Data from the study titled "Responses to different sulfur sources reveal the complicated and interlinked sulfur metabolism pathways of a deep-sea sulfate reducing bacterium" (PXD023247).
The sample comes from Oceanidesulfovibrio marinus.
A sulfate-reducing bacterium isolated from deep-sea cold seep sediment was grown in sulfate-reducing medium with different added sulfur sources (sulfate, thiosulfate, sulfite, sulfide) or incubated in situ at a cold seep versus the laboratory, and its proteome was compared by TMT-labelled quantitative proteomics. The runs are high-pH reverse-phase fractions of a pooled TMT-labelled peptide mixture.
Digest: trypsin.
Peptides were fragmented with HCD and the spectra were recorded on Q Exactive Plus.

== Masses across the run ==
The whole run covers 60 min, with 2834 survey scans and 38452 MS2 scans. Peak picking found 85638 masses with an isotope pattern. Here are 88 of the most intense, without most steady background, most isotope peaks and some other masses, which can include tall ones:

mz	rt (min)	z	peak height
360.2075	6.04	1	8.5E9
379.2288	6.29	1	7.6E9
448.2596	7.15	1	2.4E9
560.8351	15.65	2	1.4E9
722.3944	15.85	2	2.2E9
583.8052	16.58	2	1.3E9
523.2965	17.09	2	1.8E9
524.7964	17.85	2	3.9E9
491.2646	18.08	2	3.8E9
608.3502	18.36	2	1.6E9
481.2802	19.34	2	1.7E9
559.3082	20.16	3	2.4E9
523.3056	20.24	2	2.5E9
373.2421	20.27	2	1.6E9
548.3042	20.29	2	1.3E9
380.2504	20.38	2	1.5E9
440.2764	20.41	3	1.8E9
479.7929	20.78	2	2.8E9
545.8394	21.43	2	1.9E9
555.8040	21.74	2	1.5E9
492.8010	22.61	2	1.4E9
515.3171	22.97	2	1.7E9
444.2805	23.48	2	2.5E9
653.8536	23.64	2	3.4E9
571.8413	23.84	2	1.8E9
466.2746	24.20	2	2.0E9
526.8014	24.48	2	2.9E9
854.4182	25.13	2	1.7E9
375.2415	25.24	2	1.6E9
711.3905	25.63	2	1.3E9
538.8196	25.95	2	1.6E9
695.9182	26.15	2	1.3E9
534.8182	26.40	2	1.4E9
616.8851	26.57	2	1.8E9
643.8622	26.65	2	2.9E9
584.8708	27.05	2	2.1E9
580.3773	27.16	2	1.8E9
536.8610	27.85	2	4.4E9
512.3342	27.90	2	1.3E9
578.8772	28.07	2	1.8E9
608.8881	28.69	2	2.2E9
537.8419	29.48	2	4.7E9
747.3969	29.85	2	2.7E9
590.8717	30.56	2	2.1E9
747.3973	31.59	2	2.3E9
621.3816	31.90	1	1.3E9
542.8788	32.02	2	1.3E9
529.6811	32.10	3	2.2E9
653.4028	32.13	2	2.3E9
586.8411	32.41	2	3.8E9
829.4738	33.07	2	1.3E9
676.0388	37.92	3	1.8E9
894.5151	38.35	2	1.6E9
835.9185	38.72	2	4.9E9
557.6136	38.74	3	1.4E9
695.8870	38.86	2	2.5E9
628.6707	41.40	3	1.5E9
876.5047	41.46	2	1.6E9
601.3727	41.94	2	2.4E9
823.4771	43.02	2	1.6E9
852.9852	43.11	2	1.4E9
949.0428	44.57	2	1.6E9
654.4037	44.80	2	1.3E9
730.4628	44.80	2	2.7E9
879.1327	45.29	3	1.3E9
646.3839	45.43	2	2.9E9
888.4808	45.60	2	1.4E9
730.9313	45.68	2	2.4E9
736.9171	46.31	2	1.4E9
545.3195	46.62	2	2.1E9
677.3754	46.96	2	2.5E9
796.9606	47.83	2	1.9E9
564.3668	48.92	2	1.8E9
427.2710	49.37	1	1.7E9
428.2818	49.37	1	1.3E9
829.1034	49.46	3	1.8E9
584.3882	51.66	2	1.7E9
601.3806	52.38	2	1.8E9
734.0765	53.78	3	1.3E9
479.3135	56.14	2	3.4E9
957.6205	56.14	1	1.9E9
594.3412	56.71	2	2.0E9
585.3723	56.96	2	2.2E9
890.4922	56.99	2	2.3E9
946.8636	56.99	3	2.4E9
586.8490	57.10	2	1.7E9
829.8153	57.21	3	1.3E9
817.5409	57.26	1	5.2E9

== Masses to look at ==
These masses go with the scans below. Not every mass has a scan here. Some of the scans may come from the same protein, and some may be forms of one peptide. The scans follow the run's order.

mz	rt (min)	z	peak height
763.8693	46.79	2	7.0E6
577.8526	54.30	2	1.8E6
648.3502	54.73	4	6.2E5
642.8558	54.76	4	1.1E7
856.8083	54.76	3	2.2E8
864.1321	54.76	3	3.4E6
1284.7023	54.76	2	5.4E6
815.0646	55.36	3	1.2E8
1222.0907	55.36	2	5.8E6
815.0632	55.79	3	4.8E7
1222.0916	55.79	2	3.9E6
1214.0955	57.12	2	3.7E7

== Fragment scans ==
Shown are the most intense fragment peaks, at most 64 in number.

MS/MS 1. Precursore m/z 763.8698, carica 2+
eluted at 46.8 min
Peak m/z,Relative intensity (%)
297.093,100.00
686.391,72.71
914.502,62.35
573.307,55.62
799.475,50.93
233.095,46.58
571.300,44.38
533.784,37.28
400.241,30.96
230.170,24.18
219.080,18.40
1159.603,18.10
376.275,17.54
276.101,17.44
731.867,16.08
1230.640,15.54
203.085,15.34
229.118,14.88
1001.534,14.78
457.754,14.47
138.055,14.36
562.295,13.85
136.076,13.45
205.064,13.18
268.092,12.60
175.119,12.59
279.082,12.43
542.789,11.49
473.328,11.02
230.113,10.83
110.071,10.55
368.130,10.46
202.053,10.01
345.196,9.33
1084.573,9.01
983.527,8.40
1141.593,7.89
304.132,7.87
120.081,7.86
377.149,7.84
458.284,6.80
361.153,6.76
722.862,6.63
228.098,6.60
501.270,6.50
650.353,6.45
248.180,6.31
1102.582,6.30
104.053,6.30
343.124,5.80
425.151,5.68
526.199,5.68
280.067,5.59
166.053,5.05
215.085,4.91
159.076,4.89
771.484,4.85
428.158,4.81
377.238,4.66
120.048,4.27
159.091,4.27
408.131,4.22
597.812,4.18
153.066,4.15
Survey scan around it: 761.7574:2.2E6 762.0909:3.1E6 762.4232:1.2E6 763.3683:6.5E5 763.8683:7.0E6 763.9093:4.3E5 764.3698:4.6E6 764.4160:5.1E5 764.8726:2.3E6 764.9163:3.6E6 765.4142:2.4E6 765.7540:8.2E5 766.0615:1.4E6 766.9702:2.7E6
Identified fragments: y(1) +M(ox) 166.053, y(2) +M 297.093, y(3) +A 368.130, y(4) +G 425.151, y(5) +T 526.199, b(1) +(tmt)-D 345.196, b(2) +L 458.284, b(3) +D 573.307, b(4) +L 686.391, b(5) +I 799.475, b(6) +D 914.502, b(7) +S 1001.534, b(8) +T 1102.582, b(9) +G 1159.603, b(10) +A 1230.640, y(2)-CH4SO 233.095, y(2)-H2O 279.082, y(3)-CH4SO 304.132, y(4)-CH4SO 361.153, b(7)-H2O 983.527, b(8)-H2O 1084.573, b(9)-H2O 1141.593, a(5) 771.484, precursor-CH4SO(2+) 731.867, TG internal 159.076, AM internal 203.085, LD internal 229.118, TGA internal 230.113, immonium M 104.053, whole tag 230.170
ID: (tmt)-DLDLIDSTGAMM(ox) (0.60) / (tmt)-DLDLIDSTGAM(ox)M (0.40)
Source protein: Glycine betaine ABC transporter substrate-binding protein (DQK91_03140, A0A6P1ZJF1)

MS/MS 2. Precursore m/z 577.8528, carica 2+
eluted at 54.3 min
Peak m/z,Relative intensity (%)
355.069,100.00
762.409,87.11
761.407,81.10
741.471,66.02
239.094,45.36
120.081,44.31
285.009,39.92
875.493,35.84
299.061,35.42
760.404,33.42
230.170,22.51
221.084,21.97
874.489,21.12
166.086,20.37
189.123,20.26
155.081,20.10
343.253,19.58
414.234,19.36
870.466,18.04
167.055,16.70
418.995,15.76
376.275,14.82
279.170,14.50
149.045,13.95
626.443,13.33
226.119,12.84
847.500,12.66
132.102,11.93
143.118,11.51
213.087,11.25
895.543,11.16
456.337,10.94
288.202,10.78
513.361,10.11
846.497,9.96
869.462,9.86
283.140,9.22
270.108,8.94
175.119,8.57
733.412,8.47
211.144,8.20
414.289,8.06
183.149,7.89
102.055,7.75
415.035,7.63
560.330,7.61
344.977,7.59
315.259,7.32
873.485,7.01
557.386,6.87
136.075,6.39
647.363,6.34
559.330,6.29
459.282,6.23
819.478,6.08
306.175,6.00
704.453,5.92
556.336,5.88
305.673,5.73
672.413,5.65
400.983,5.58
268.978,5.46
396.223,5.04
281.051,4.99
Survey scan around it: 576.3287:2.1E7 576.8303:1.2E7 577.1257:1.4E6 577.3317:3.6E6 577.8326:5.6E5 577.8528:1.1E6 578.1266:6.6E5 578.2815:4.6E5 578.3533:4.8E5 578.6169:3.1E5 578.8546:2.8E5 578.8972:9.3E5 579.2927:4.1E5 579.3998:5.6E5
Identified fragments: y(1) +I 132.102, y(2) +G 189.123, y(5) +PGA 414.234, b(1) +(tmt)-I 343.253, b(2) +I 456.337, b(3) +G 513.361, b(4) +I 626.443, b(5) +D 741.471, b(7) +PG 895.543, a(1) 315.259, whole tag 230.170
ID: (tmt)-IIGIDPGAGI (0.75) / (tmt)-IIGIDPGAGL (0.20)
Source protein: Glycine betaine ABC transporter substrate-binding protein (DQK91_03140, A0A6P1ZJF1)

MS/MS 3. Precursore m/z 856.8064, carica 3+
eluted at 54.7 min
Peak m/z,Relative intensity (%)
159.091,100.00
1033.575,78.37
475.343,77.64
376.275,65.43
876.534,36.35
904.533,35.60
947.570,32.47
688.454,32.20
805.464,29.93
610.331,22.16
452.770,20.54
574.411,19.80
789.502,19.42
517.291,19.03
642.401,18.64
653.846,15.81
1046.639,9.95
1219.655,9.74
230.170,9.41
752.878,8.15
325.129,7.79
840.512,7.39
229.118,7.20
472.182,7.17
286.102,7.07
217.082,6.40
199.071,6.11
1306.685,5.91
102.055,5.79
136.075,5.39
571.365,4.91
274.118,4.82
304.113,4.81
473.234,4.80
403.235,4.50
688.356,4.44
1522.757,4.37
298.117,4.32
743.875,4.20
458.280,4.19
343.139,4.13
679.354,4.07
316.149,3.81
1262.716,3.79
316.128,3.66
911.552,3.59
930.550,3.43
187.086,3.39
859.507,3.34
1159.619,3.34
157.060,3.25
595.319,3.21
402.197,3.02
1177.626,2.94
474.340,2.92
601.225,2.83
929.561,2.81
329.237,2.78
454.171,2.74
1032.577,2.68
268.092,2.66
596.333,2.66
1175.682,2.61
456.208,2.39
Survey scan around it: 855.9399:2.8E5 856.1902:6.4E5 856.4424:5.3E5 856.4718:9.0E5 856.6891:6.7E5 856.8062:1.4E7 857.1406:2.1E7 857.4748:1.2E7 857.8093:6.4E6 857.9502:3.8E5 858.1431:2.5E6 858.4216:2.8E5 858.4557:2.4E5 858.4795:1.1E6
Identified fragments: y(1) +K(tmt) 376.275, y(2) +V 475.343, y(3) +V 574.411, y(4) +N 688.454, y(5) +T 789.502, y(6) +S 876.534, y(7) +A 947.570, y(8) +V 1046.639, y(9) +E 1175.682, y(10) +S 1262.716, b(1) +(tmt)-V 329.237, b(2) +E 458.280, b(3) +L 571.365, b(4) +A 642.401, b(5) +Y 805.464, b(6) +V 904.533, b(7) +E 1033.575, b(8) +W 1219.655, b(9) +S 1306.685, b(11) +SE 1522.757, y(6)-NH3 859.507, y(7)-H2O 929.561, y(7)-NH3 930.550, SE-H2O internal 199.071, SE internal 217.082, VE internal 229.118, WS internal 274.118, SSE-H2O internal 286.102, EW-H2O internal 298.117, SSE internal 304.113, EW internal 316.128, SEV internal 316.149, STNV internal 402.197, immonium E 102.055, immonium Y 136.075, immonium W 159.091, whole tag 230.170
ID: (tmt)-VELAYVEWSSEVASTNVVK(tmt) (0.99)
Source protein: Glycine betaine ABC transporter substrate-binding protein (DQK91_03140, A0A6P1ZJF1)

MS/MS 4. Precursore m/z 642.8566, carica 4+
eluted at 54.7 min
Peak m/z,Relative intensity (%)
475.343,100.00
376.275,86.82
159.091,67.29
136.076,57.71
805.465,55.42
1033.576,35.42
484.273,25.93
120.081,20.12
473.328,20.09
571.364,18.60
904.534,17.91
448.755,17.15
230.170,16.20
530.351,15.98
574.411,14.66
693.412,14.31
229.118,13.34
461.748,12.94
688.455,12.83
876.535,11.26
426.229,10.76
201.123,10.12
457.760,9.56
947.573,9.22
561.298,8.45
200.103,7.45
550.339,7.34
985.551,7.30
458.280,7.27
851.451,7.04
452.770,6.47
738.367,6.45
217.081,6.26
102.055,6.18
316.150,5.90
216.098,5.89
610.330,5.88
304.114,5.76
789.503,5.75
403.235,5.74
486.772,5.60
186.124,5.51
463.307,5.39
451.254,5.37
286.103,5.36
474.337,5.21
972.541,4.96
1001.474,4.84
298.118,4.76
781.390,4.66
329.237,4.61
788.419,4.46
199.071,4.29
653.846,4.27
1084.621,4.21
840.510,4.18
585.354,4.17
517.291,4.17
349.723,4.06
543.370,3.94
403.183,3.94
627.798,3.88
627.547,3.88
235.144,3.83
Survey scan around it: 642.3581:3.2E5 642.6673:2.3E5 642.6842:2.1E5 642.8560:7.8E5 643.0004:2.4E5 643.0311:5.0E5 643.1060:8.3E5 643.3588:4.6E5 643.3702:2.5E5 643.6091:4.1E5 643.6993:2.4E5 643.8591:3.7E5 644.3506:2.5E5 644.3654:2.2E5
Same neutral mass as scan 3, in a different charge state and at about the same time. The peaks in common include that scan's b(7), y(1), y(2), y(3), y(4), y(5), y(6) and y(7).
Identified fragments: y(1) +K(tmt) 376.275, y(2) +V 475.343, y(3) +V 574.411, y(4) +N 688.455, y(5) +T 789.503, y(6) +S 876.535, y(7) +A 947.573, b(1) +(tmt)-V 329.237, b(2) +E 458.280, b(3) +L 571.364, b(5) +AY 805.465, b(6) +V 904.534, b(7) +E 1033.576, a(3) 543.370, SE-H2O internal 199.071, VE-CO internal 201.123, TN internal 216.098, SE internal 217.081, VE internal 229.118, SSE-H2O internal 286.103, SSE internal 304.114, SEV internal 316.150, SSEV internal 403.183, immonium E 102.055, immonium Y 136.076, immonium W 159.091, whole tag 230.170
ID: (tmt)-VELAYVEWSSEVASTNVVK(tmt) (0.99)
Source protein: Glycine betaine ABC transporter substrate-binding protein (DQK91_03140, A0A6P1ZJF1)

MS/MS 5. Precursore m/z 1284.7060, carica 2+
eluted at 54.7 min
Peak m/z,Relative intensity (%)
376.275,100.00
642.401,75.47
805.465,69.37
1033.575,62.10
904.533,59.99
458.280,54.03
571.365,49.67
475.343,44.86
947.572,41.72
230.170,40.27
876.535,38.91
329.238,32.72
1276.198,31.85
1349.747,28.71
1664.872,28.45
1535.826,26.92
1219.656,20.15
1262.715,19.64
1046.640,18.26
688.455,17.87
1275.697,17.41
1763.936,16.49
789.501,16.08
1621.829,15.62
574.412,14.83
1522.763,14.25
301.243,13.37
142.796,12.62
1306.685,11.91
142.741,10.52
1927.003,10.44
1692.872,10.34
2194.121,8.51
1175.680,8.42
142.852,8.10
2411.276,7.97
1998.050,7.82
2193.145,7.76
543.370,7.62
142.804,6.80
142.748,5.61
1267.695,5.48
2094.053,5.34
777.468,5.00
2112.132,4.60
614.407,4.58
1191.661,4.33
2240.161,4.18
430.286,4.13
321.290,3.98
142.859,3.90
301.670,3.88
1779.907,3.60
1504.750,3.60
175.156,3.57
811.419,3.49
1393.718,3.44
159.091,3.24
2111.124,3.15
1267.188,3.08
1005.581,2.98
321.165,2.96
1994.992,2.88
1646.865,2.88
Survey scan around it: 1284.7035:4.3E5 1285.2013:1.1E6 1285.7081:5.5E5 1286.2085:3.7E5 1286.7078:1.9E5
Same neutral mass as scan 3, in a different charge state and at about the same time. Recurring here: scan 3's y(3), y(4), y(5), y(6), y(7), y(8), y(9) and y(10).
Identified fragments: y(1) +K(tmt) 376.275, y(2) +V 475.343, y(3) +V 574.412, y(4) +N 688.455, y(5) +T 789.501, y(6) +S 876.535, y(7) +A 947.572, y(8) +V 1046.640, y(9) +E 1175.680, y(10) +S 1262.715, y(11) +S 1349.747, y(12) +W 1535.826, y(13) +E 1664.872, y(14) +V 1763.936, y(15) +Y 1927.003, y(16) +A 1998.050, y(17) +L 2111.124, y(18) +E 2240.161, b(1) +(tmt)-V 329.238, b(2) +E 458.280, b(3) +L 571.365, b(4) +A 642.401, b(5) +Y 805.465, b(6) +V 904.533, b(7) +E 1033.575, b(8) +W 1219.656, b(9) +S 1306.685, b(10) +S 1393.718, b(11) +E 1522.763, b(12) +V 1621.829, b(13) +A 1692.872, b(14) +S 1779.907, b(16) +TN 1994.992, b(17) +V 2094.053, y(13)-H2O 1646.865, b(11)-H2O 1504.750, a(1) 301.243, a(2) 430.286, a(3) 543.370, a(4) 614.407, a(5) 777.468, a(7) 1005.581, a(8) 1191.661, precursor-H2O(2+) 1275.697, precursor-NH3(2+) 1276.198, immonium W 159.091, whole tag 230.170, y(17) M+1 2112.132
ID: (tmt)-VELAYVEWSSEVASTNVVK(tmt) (0.99)
Source protein: Glycine betaine ABC transporter substrate-binding protein (DQK91_03140, A0A6P1ZJF1)

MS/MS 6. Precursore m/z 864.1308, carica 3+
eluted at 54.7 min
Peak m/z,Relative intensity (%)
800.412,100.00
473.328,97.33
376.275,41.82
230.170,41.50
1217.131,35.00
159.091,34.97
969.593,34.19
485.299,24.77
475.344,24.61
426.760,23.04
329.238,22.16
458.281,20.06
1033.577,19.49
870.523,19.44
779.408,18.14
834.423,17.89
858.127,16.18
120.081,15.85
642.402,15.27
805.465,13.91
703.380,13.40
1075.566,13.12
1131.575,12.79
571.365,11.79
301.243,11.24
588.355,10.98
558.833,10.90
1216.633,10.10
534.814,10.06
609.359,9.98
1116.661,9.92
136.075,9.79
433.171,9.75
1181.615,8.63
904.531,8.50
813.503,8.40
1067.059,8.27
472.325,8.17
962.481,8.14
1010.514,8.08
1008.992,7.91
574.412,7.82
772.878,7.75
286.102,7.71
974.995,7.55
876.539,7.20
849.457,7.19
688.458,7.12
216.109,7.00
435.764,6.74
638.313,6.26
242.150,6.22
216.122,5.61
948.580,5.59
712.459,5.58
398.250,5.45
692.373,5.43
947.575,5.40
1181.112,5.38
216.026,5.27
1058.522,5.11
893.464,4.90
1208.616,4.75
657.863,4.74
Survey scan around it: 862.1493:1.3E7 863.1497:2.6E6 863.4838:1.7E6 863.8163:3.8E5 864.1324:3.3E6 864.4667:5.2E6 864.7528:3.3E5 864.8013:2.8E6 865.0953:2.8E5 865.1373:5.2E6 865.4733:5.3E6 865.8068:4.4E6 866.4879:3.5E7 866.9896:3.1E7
Against scan 5, the neutral mass is about 21.97 Da heavier. Recurring here: scan 5's b(6), b(7), y(1), y(2), y(3), y(4), y(6) and y(7).
Identified fragments: y(1) +K(tmt) 376.275, y(2) +V 475.344, y(3) +V 574.412, y(4) +N 688.458, y(6) +ST 876.539, y(7) +A 947.575, y(12)(2+) 779.408, y(14)(2+) +VE 893.464, y(15)(2+) +Y 974.995, y(16)(2+) +A 1010.514, y(17)(2+) +L 1067.059, y(18)(2+) +E 1131.575, b(1) +(tmt)-V 329.238, b(2) +E 458.281, b(3) +L 571.365, b(4) +A 642.402, b(5) +Y 805.465, b(6) +V 904.531, b(7) +E 1033.577, a(1) 301.243, precursor-H2O(3+) 858.127, immonium Y 136.075, immonium W 159.091, whole tag 230.170, y(7) M+1 948.580
ID: (tmt)-VELAYVEWSSEVASTNVVK(tmt) and a sodium ion in place of a proton (+21.982 Da), position not fixed by the fragments (0.90)
Source protein: Glycine betaine ABC transporter substrate-binding protein (DQK91_03140, A0A6P1ZJF1)

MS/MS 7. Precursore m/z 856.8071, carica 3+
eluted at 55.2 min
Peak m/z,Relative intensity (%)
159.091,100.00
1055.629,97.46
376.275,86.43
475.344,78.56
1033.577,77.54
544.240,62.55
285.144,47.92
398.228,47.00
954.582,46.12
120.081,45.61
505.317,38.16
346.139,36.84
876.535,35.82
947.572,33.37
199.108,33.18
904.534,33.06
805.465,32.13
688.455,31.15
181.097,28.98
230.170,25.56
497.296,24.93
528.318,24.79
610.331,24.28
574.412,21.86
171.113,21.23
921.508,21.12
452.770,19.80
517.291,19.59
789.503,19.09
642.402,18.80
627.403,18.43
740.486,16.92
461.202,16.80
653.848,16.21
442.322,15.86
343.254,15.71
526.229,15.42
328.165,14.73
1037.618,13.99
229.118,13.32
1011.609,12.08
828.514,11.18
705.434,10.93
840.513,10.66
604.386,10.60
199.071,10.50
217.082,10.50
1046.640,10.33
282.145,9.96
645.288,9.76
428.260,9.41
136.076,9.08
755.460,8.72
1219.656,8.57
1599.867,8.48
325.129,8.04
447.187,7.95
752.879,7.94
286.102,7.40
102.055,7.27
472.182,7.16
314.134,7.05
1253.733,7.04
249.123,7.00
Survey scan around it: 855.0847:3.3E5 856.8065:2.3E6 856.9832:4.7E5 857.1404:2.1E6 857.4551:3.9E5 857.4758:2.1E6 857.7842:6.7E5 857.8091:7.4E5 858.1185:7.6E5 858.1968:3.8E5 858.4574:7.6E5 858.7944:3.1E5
Same neutral mass as scan 5, at another charge and at about the same time. Shared peaks include that scan's y(1), y(2), y(3), y(4), y(5), y(6), y(7) and y(8).
Identified fragments: y(1) +K(tmt) 376.275, y(2) +V 475.344, y(3) +V 574.412, y(4) +N 688.455, y(5) +T 789.503, y(6) +S 876.535, y(7) +A 947.572, y(8) +V 1046.640, b(4) 642.402, b(5) +Y 805.465, b(6) +V 904.534, b(7) +E 1033.577, b(8) +W 1219.656, immonium E 102.055, immonium Y 136.076, immonium W 159.091, whole tag 230.170
ID: (tmt)-VELAYVEWSSEVASTNVVK(tmt) (0.98)
Source protein: Glycine betaine ABC transporter substrate-binding protein (DQK91_03140, A0A6P1ZJF1)

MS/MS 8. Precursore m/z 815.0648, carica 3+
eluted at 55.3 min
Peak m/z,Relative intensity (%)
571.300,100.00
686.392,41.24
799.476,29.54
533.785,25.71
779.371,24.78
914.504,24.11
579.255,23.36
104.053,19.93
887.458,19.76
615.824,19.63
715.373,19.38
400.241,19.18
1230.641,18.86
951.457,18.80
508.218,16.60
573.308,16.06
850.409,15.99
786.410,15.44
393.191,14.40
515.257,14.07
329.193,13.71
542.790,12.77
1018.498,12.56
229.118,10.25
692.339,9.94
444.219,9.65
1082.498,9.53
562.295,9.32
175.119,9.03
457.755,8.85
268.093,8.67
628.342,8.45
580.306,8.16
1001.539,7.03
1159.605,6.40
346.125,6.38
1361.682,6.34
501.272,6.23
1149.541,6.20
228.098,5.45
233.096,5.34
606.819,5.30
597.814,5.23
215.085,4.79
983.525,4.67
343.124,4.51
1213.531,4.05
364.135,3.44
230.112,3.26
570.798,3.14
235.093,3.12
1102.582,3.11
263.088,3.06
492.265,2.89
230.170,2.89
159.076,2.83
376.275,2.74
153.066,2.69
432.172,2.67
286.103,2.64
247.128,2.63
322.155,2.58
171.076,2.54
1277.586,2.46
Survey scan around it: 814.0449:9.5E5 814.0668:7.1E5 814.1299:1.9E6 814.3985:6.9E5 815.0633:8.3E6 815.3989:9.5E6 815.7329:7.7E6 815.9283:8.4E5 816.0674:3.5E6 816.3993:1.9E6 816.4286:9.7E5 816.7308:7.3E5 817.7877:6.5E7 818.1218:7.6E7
Identified fragments: y(1) +R 175.119, y(2) +M(ox) 322.155, y(3) +A 393.191, y(4) +D 508.218, y(5) +A 579.255, y(6) +L 692.339, y(7) +S 779.371, y(8) +A 850.409, y(9) +T 951.457, y(10) +M 1082.498, y(11) +M 1213.531, b(3) +(tmt)-DLD 573.308, b(4) +L 686.392, b(5) +I 799.476, b(6) +D 914.504, b(7) +S 1001.539, b(8) +T 1102.582, b(9) +G 1159.605, b(10) +A 1230.641, b(11) +M 1361.682, y(2)-NH3(2+) 153.066, y(3)-CH4SO 329.193, y(4)-CH4SO 444.219, y(5)-CH4SO 515.257, y(6)-CH4SO 628.342, y(7)-CH4SO 715.373, y(8)-CH4SO 786.410, y(9)-CH4SO 887.458, y(10)-CH4SO 1018.498, y(11)-CH4SO 1149.541, b(7)-H2O 983.525, TG internal 159.076, MT-H2O internal 215.085, LD internal 229.118, TGA internal 230.112, MT internal 233.096, MM-CO internal 235.093, MM internal 263.088, MMT-H2O internal 346.125, MMT internal 364.135, immonium M 104.053, whole tag 230.170
ID: (tmt)-DLDLIDSTGAMMTASLADAM(ox)R (0.99)
Source protein: Glycine betaine ABC transporter substrate-binding protein (DQK91_03140, A0A6P1ZJF1)

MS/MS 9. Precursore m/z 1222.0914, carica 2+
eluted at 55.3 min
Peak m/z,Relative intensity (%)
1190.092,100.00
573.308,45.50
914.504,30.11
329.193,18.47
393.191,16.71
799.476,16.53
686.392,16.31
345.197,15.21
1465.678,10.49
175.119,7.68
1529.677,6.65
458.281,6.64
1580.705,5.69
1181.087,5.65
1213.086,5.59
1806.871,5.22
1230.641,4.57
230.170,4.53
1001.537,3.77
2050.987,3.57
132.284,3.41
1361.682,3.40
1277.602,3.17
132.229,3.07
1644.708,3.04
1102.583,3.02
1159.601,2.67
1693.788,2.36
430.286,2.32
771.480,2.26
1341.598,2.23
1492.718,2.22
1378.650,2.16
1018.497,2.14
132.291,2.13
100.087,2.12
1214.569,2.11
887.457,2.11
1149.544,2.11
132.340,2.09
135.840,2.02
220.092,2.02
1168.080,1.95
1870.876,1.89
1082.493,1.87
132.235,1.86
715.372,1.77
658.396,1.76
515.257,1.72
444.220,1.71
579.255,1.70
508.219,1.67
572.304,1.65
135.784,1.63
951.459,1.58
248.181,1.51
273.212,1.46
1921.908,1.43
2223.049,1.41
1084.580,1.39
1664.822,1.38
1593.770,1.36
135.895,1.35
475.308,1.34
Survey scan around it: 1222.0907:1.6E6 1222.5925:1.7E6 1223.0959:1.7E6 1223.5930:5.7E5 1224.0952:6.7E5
The same neutral mass as scan 8, at another charge and at about the same time. Recurring here: that scan's b(10), b(11), y(1), y(3), y(4), y(5), y(9) and y(10).
Identified fragments: y(1) +R 175.119, y(3) +AM(ox) 393.191, y(4) +D 508.219, y(5) +A 579.255, y(9) 951.459, y(10) +M 1082.493, y(13) +GAM 1341.598, y(15) +ST 1529.677, y(16) +D 1644.708, y(18) +LI 1870.876, b(1) +(tmt)-D 345.197, b(2) +L 458.281, b(3) +D 573.308, b(4) +L 686.392, b(5) +I 799.476, b(6) +D 914.504, b(7) +S 1001.537, b(8) +T 1102.583, b(9) +G 1159.601, b(10) +A 1230.641, b(11) +M 1361.682, b(12) +M 1492.718, b(13) +T 1593.770, b(18) 2050.987, y(3)-CH4SO 329.193, y(4)-CH4SO 444.220, y(5)-CH4SO 515.257, y(7)-CH4SO 715.372, y(9)-CH4SO 887.457, y(10)-CH4SO 1018.497, y(11)-CH4SO 1149.544, y(13)-CH4SO 1277.602, y(14)-CH4SO 1378.650, y(15)-CH4SO 1465.678, y(16)-CH4SO 1580.705, y(17)-CH4SO 1693.788, y(18)-CH4SO 1806.871, y(19)-CH4SO 1921.908, b(8)-H2O 1084.580, a(2) 430.286, a(4) 658.396, a(5) 771.480, precursor-CH4SO(2+) 1190.092, precursor-H2O(2+) 1213.086, whole tag 230.170
ID: (tmt)-DLDLIDSTGAMMTASLADAM(ox)R (0.99)
Source protein: Glycine betaine ABC transporter substrate-binding protein (DQK91_03140, A0A6P1ZJF1)

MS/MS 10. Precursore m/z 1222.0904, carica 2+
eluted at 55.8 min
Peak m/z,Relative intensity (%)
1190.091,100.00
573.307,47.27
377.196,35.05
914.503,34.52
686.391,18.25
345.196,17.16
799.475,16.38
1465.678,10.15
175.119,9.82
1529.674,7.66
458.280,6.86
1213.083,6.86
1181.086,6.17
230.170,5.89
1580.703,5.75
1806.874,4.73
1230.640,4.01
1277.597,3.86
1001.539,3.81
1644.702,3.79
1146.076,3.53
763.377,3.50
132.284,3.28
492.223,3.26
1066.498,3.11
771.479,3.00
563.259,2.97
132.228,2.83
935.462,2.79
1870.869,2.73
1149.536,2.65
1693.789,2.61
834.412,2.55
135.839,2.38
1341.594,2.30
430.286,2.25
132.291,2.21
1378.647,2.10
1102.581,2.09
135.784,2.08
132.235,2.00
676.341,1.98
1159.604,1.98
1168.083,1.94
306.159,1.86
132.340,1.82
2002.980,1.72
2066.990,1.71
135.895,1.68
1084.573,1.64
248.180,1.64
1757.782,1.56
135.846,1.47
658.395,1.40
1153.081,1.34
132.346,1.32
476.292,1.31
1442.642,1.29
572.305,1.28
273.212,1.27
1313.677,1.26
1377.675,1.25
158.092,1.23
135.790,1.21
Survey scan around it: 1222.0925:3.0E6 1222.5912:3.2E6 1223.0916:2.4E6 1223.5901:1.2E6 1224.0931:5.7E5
Same precursor as scan 9. A modification may sit on another residue here, which would move the fragments between the two sites. Recurring here: scan 9's b(8), b(9), b(10), y(1), y(13), y(15), y(16) and y(18).
Identified fragments: y(1) +R 175.119, y(2) +M 306.159, y(3) +A 377.196, y(4) +D 492.223, y(5) +A 563.259, y(6) +L 676.341, y(7) +S 763.377, y(8) +A 834.412, y(9) +T 935.462, y(10) +M 1066.498, y(13) +GAM(ox) 1341.594, y(14) +T 1442.642, y(15) +S 1529.674, y(16) +D 1644.702, y(17) +I 1757.782, y(18) +L 1870.869, b(1) +(tmt)-D 345.196, b(2) +L 458.280, b(3) +D 573.307, b(4) +L 686.391, b(5) +I 799.475, b(6) +D 914.503, b(7) +S 1001.539, b(8) +T 1102.581, b(9) +G 1159.604, b(10) +A 1230.640, b(11) +M(ox) 1377.675, b(18) 2066.990, y(1)-NH3 158.092, y(11)-CH4SO 1149.536, y(13)-CH4SO 1277.597, y(14)-CH4SO 1378.647, y(15)-CH4SO 1465.678, y(16)-CH4SO 1580.703, y(17)-CH4SO 1693.789, y(18)-CH4SO 1806.874, b(8)-H2O 1084.573, b(11)-CH4SO 1313.677, b(18)-CH4SO 2002.980, a(2) 430.286, a(4) 658.395, a(5) 771.479, precursor-CH4SO(2+) 1190.091, precursor-H2O(2+) 1213.083, whole tag 230.170
ID: (tmt)-DLDLIDSTGAM(ox)MTASLADAMR (0.99)
Source protein: Glycine betaine ABC transporter substrate-binding protein (DQK91_03140, A0A6P1ZJF1)

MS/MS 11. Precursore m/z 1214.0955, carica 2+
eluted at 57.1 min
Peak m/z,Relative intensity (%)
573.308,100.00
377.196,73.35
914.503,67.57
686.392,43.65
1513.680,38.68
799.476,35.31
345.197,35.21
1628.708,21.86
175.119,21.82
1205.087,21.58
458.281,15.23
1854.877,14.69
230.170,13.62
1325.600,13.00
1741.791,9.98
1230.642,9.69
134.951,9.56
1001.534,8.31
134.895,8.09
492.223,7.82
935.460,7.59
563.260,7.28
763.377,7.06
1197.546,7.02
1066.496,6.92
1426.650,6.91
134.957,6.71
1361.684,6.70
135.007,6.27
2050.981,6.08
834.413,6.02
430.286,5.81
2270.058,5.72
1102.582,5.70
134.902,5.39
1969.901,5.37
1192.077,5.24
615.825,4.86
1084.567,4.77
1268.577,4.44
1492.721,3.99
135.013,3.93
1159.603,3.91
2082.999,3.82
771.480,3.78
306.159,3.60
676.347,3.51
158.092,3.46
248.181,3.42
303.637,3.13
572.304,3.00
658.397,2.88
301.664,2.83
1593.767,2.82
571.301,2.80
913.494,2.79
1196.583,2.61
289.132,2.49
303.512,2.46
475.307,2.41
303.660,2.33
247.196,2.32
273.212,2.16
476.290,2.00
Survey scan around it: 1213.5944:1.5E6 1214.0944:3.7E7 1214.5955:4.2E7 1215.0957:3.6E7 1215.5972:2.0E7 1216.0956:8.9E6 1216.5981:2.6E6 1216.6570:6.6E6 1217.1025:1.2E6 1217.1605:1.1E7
Relative to scan 10, the neutral mass is about 15.99 Da lighter. Recurring here: scan 10's y(3), y(4), y(5), y(6), y(7), y(8), y(9) and y(10). Moved by the same mass: that scan's b(11) to 1361.684, b(18) to 2050.981, y(13) to 1325.600, y(14) to 1426.650, y(15) to 1513.680.
Identified fragments: y(1) +R 175.119, y(2) +M 306.159, y(3) +A 377.196, y(4) +D 492.223, y(5) +A 563.260, y(6) +L 676.347, y(7) +S 763.377, y(8) +A 834.413, y(9) +T 935.460, y(10) +M 1066.496, y(11) +M 1197.546, y(12) +A 1268.577, y(13) +G 1325.600, y(14) +T 1426.650, y(15) +S 1513.680, y(16) +D 1628.708, y(17) +I 1741.791, y(18) +L 1854.877, y(19) +D 1969.901, y(20) +L 2082.999, b(1) +(tmt)-D 345.197, b(2) +L 458.281, b(3) +D 573.308, b(4) +L 686.392, b(5) +I 799.476, b(6) +D 914.503, b(7) +S 1001.534, b(8) +T 1102.582, b(9) +G 1159.603, b(10) +A 1230.642, b(11) +M 1361.684, b(12) +M 1492.721, b(13) +T 1593.767, b(18) 2050.981, y(1)-NH3 158.092, y(2)-NH3 289.132, b(8)-H2O 1084.567, a(2) 430.286, a(4) 658.397, a(5) 771.480, precursor-H2O(2+) 1205.087, whole tag 230.170
ID: (tmt)-DLDLIDSTGAMMTASLADAMR (0.99)
Source protein: Glycine betaine ABC transporter substrate-binding protein (DQK91_03140, A0A6P1ZJF1)

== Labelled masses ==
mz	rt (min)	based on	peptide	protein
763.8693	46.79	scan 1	(tmt)-DLDLIDSTGAMM(ox) (site uncertain)	Glycine betaine ABC transporter substrate-binding protein (A0A6P1ZJF1)
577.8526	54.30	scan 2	(tmt)-IIGIDPGAGI (I or L uncertain)	Glycine betaine ABC transporter substrate-binding protein (A0A6P1ZJF1)
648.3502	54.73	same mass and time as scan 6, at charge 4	(tmt)-VELAYVEWSSEVASTNVVK(tmt), carrying a sodium ion in place of a proton (+21.982 Da) at an undetermined site	Glycine betaine ABC transporter substrate-binding protein (A0A6P1ZJF1)
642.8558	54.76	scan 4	(tmt)-VELAYVEWSSEVASTNVVK(tmt)	Glycine betaine ABC transporter substrate-binding protein (A0A6P1ZJF1)
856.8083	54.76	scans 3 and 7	(tmt)-VELAYVEWSSEVASTNVVK(tmt)	Glycine betaine ABC transporter substrate-binding protein (A0A6P1ZJF1)
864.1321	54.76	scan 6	(tmt)-VELAYVEWSSEVASTNVVK(tmt) + a sodium ion in place of a proton (+21.982 Da) (site open)	Glycine betaine ABC transporter substrate-binding protein (A0A6P1ZJF1)
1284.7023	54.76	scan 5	(tmt)-VELAYVEWSSEVASTNVVK(tmt)	Glycine betaine ABC transporter substrate-binding protein (A0A6P1ZJF1)
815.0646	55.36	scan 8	(tmt)-DLDLIDSTGAMMTASLADAM(ox)R	Glycine betaine ABC transporter substrate-binding protein (A0A6P1ZJF1)
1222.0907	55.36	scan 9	(tmt)-DLDLIDSTGAMMTASLADAM(ox)R	Glycine betaine ABC transporter substrate-binding protein (A0A6P1ZJF1)
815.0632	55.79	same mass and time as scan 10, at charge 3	(tmt)-DLDLIDSTGAM(ox)MTASLADAMR	Glycine betaine ABC transporter substrate-binding protein (A0A6P1ZJF1)
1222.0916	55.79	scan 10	(tmt)-DLDLIDSTGAM(ox)MTASLADAMR	Glycine betaine ABC transporter substrate-binding protein (A0A6P1ZJF1)
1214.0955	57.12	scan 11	(tmt)-DLDLIDSTGAMMTASLADAMR	Glycine betaine ABC transporter substrate-binding protein (A0A6P1ZJF1)

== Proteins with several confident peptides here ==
- Scans 1, 2, 3, 4, 5, 6, 7, 8, 9, 10 and 11: 4 peptides of Glycine betaine ABC transporter substrate-binding protein (DQK91_03140, A0A6P1ZJF1). These scans cover residues 29-47, 138-147 and 162-182 of its 283 residues.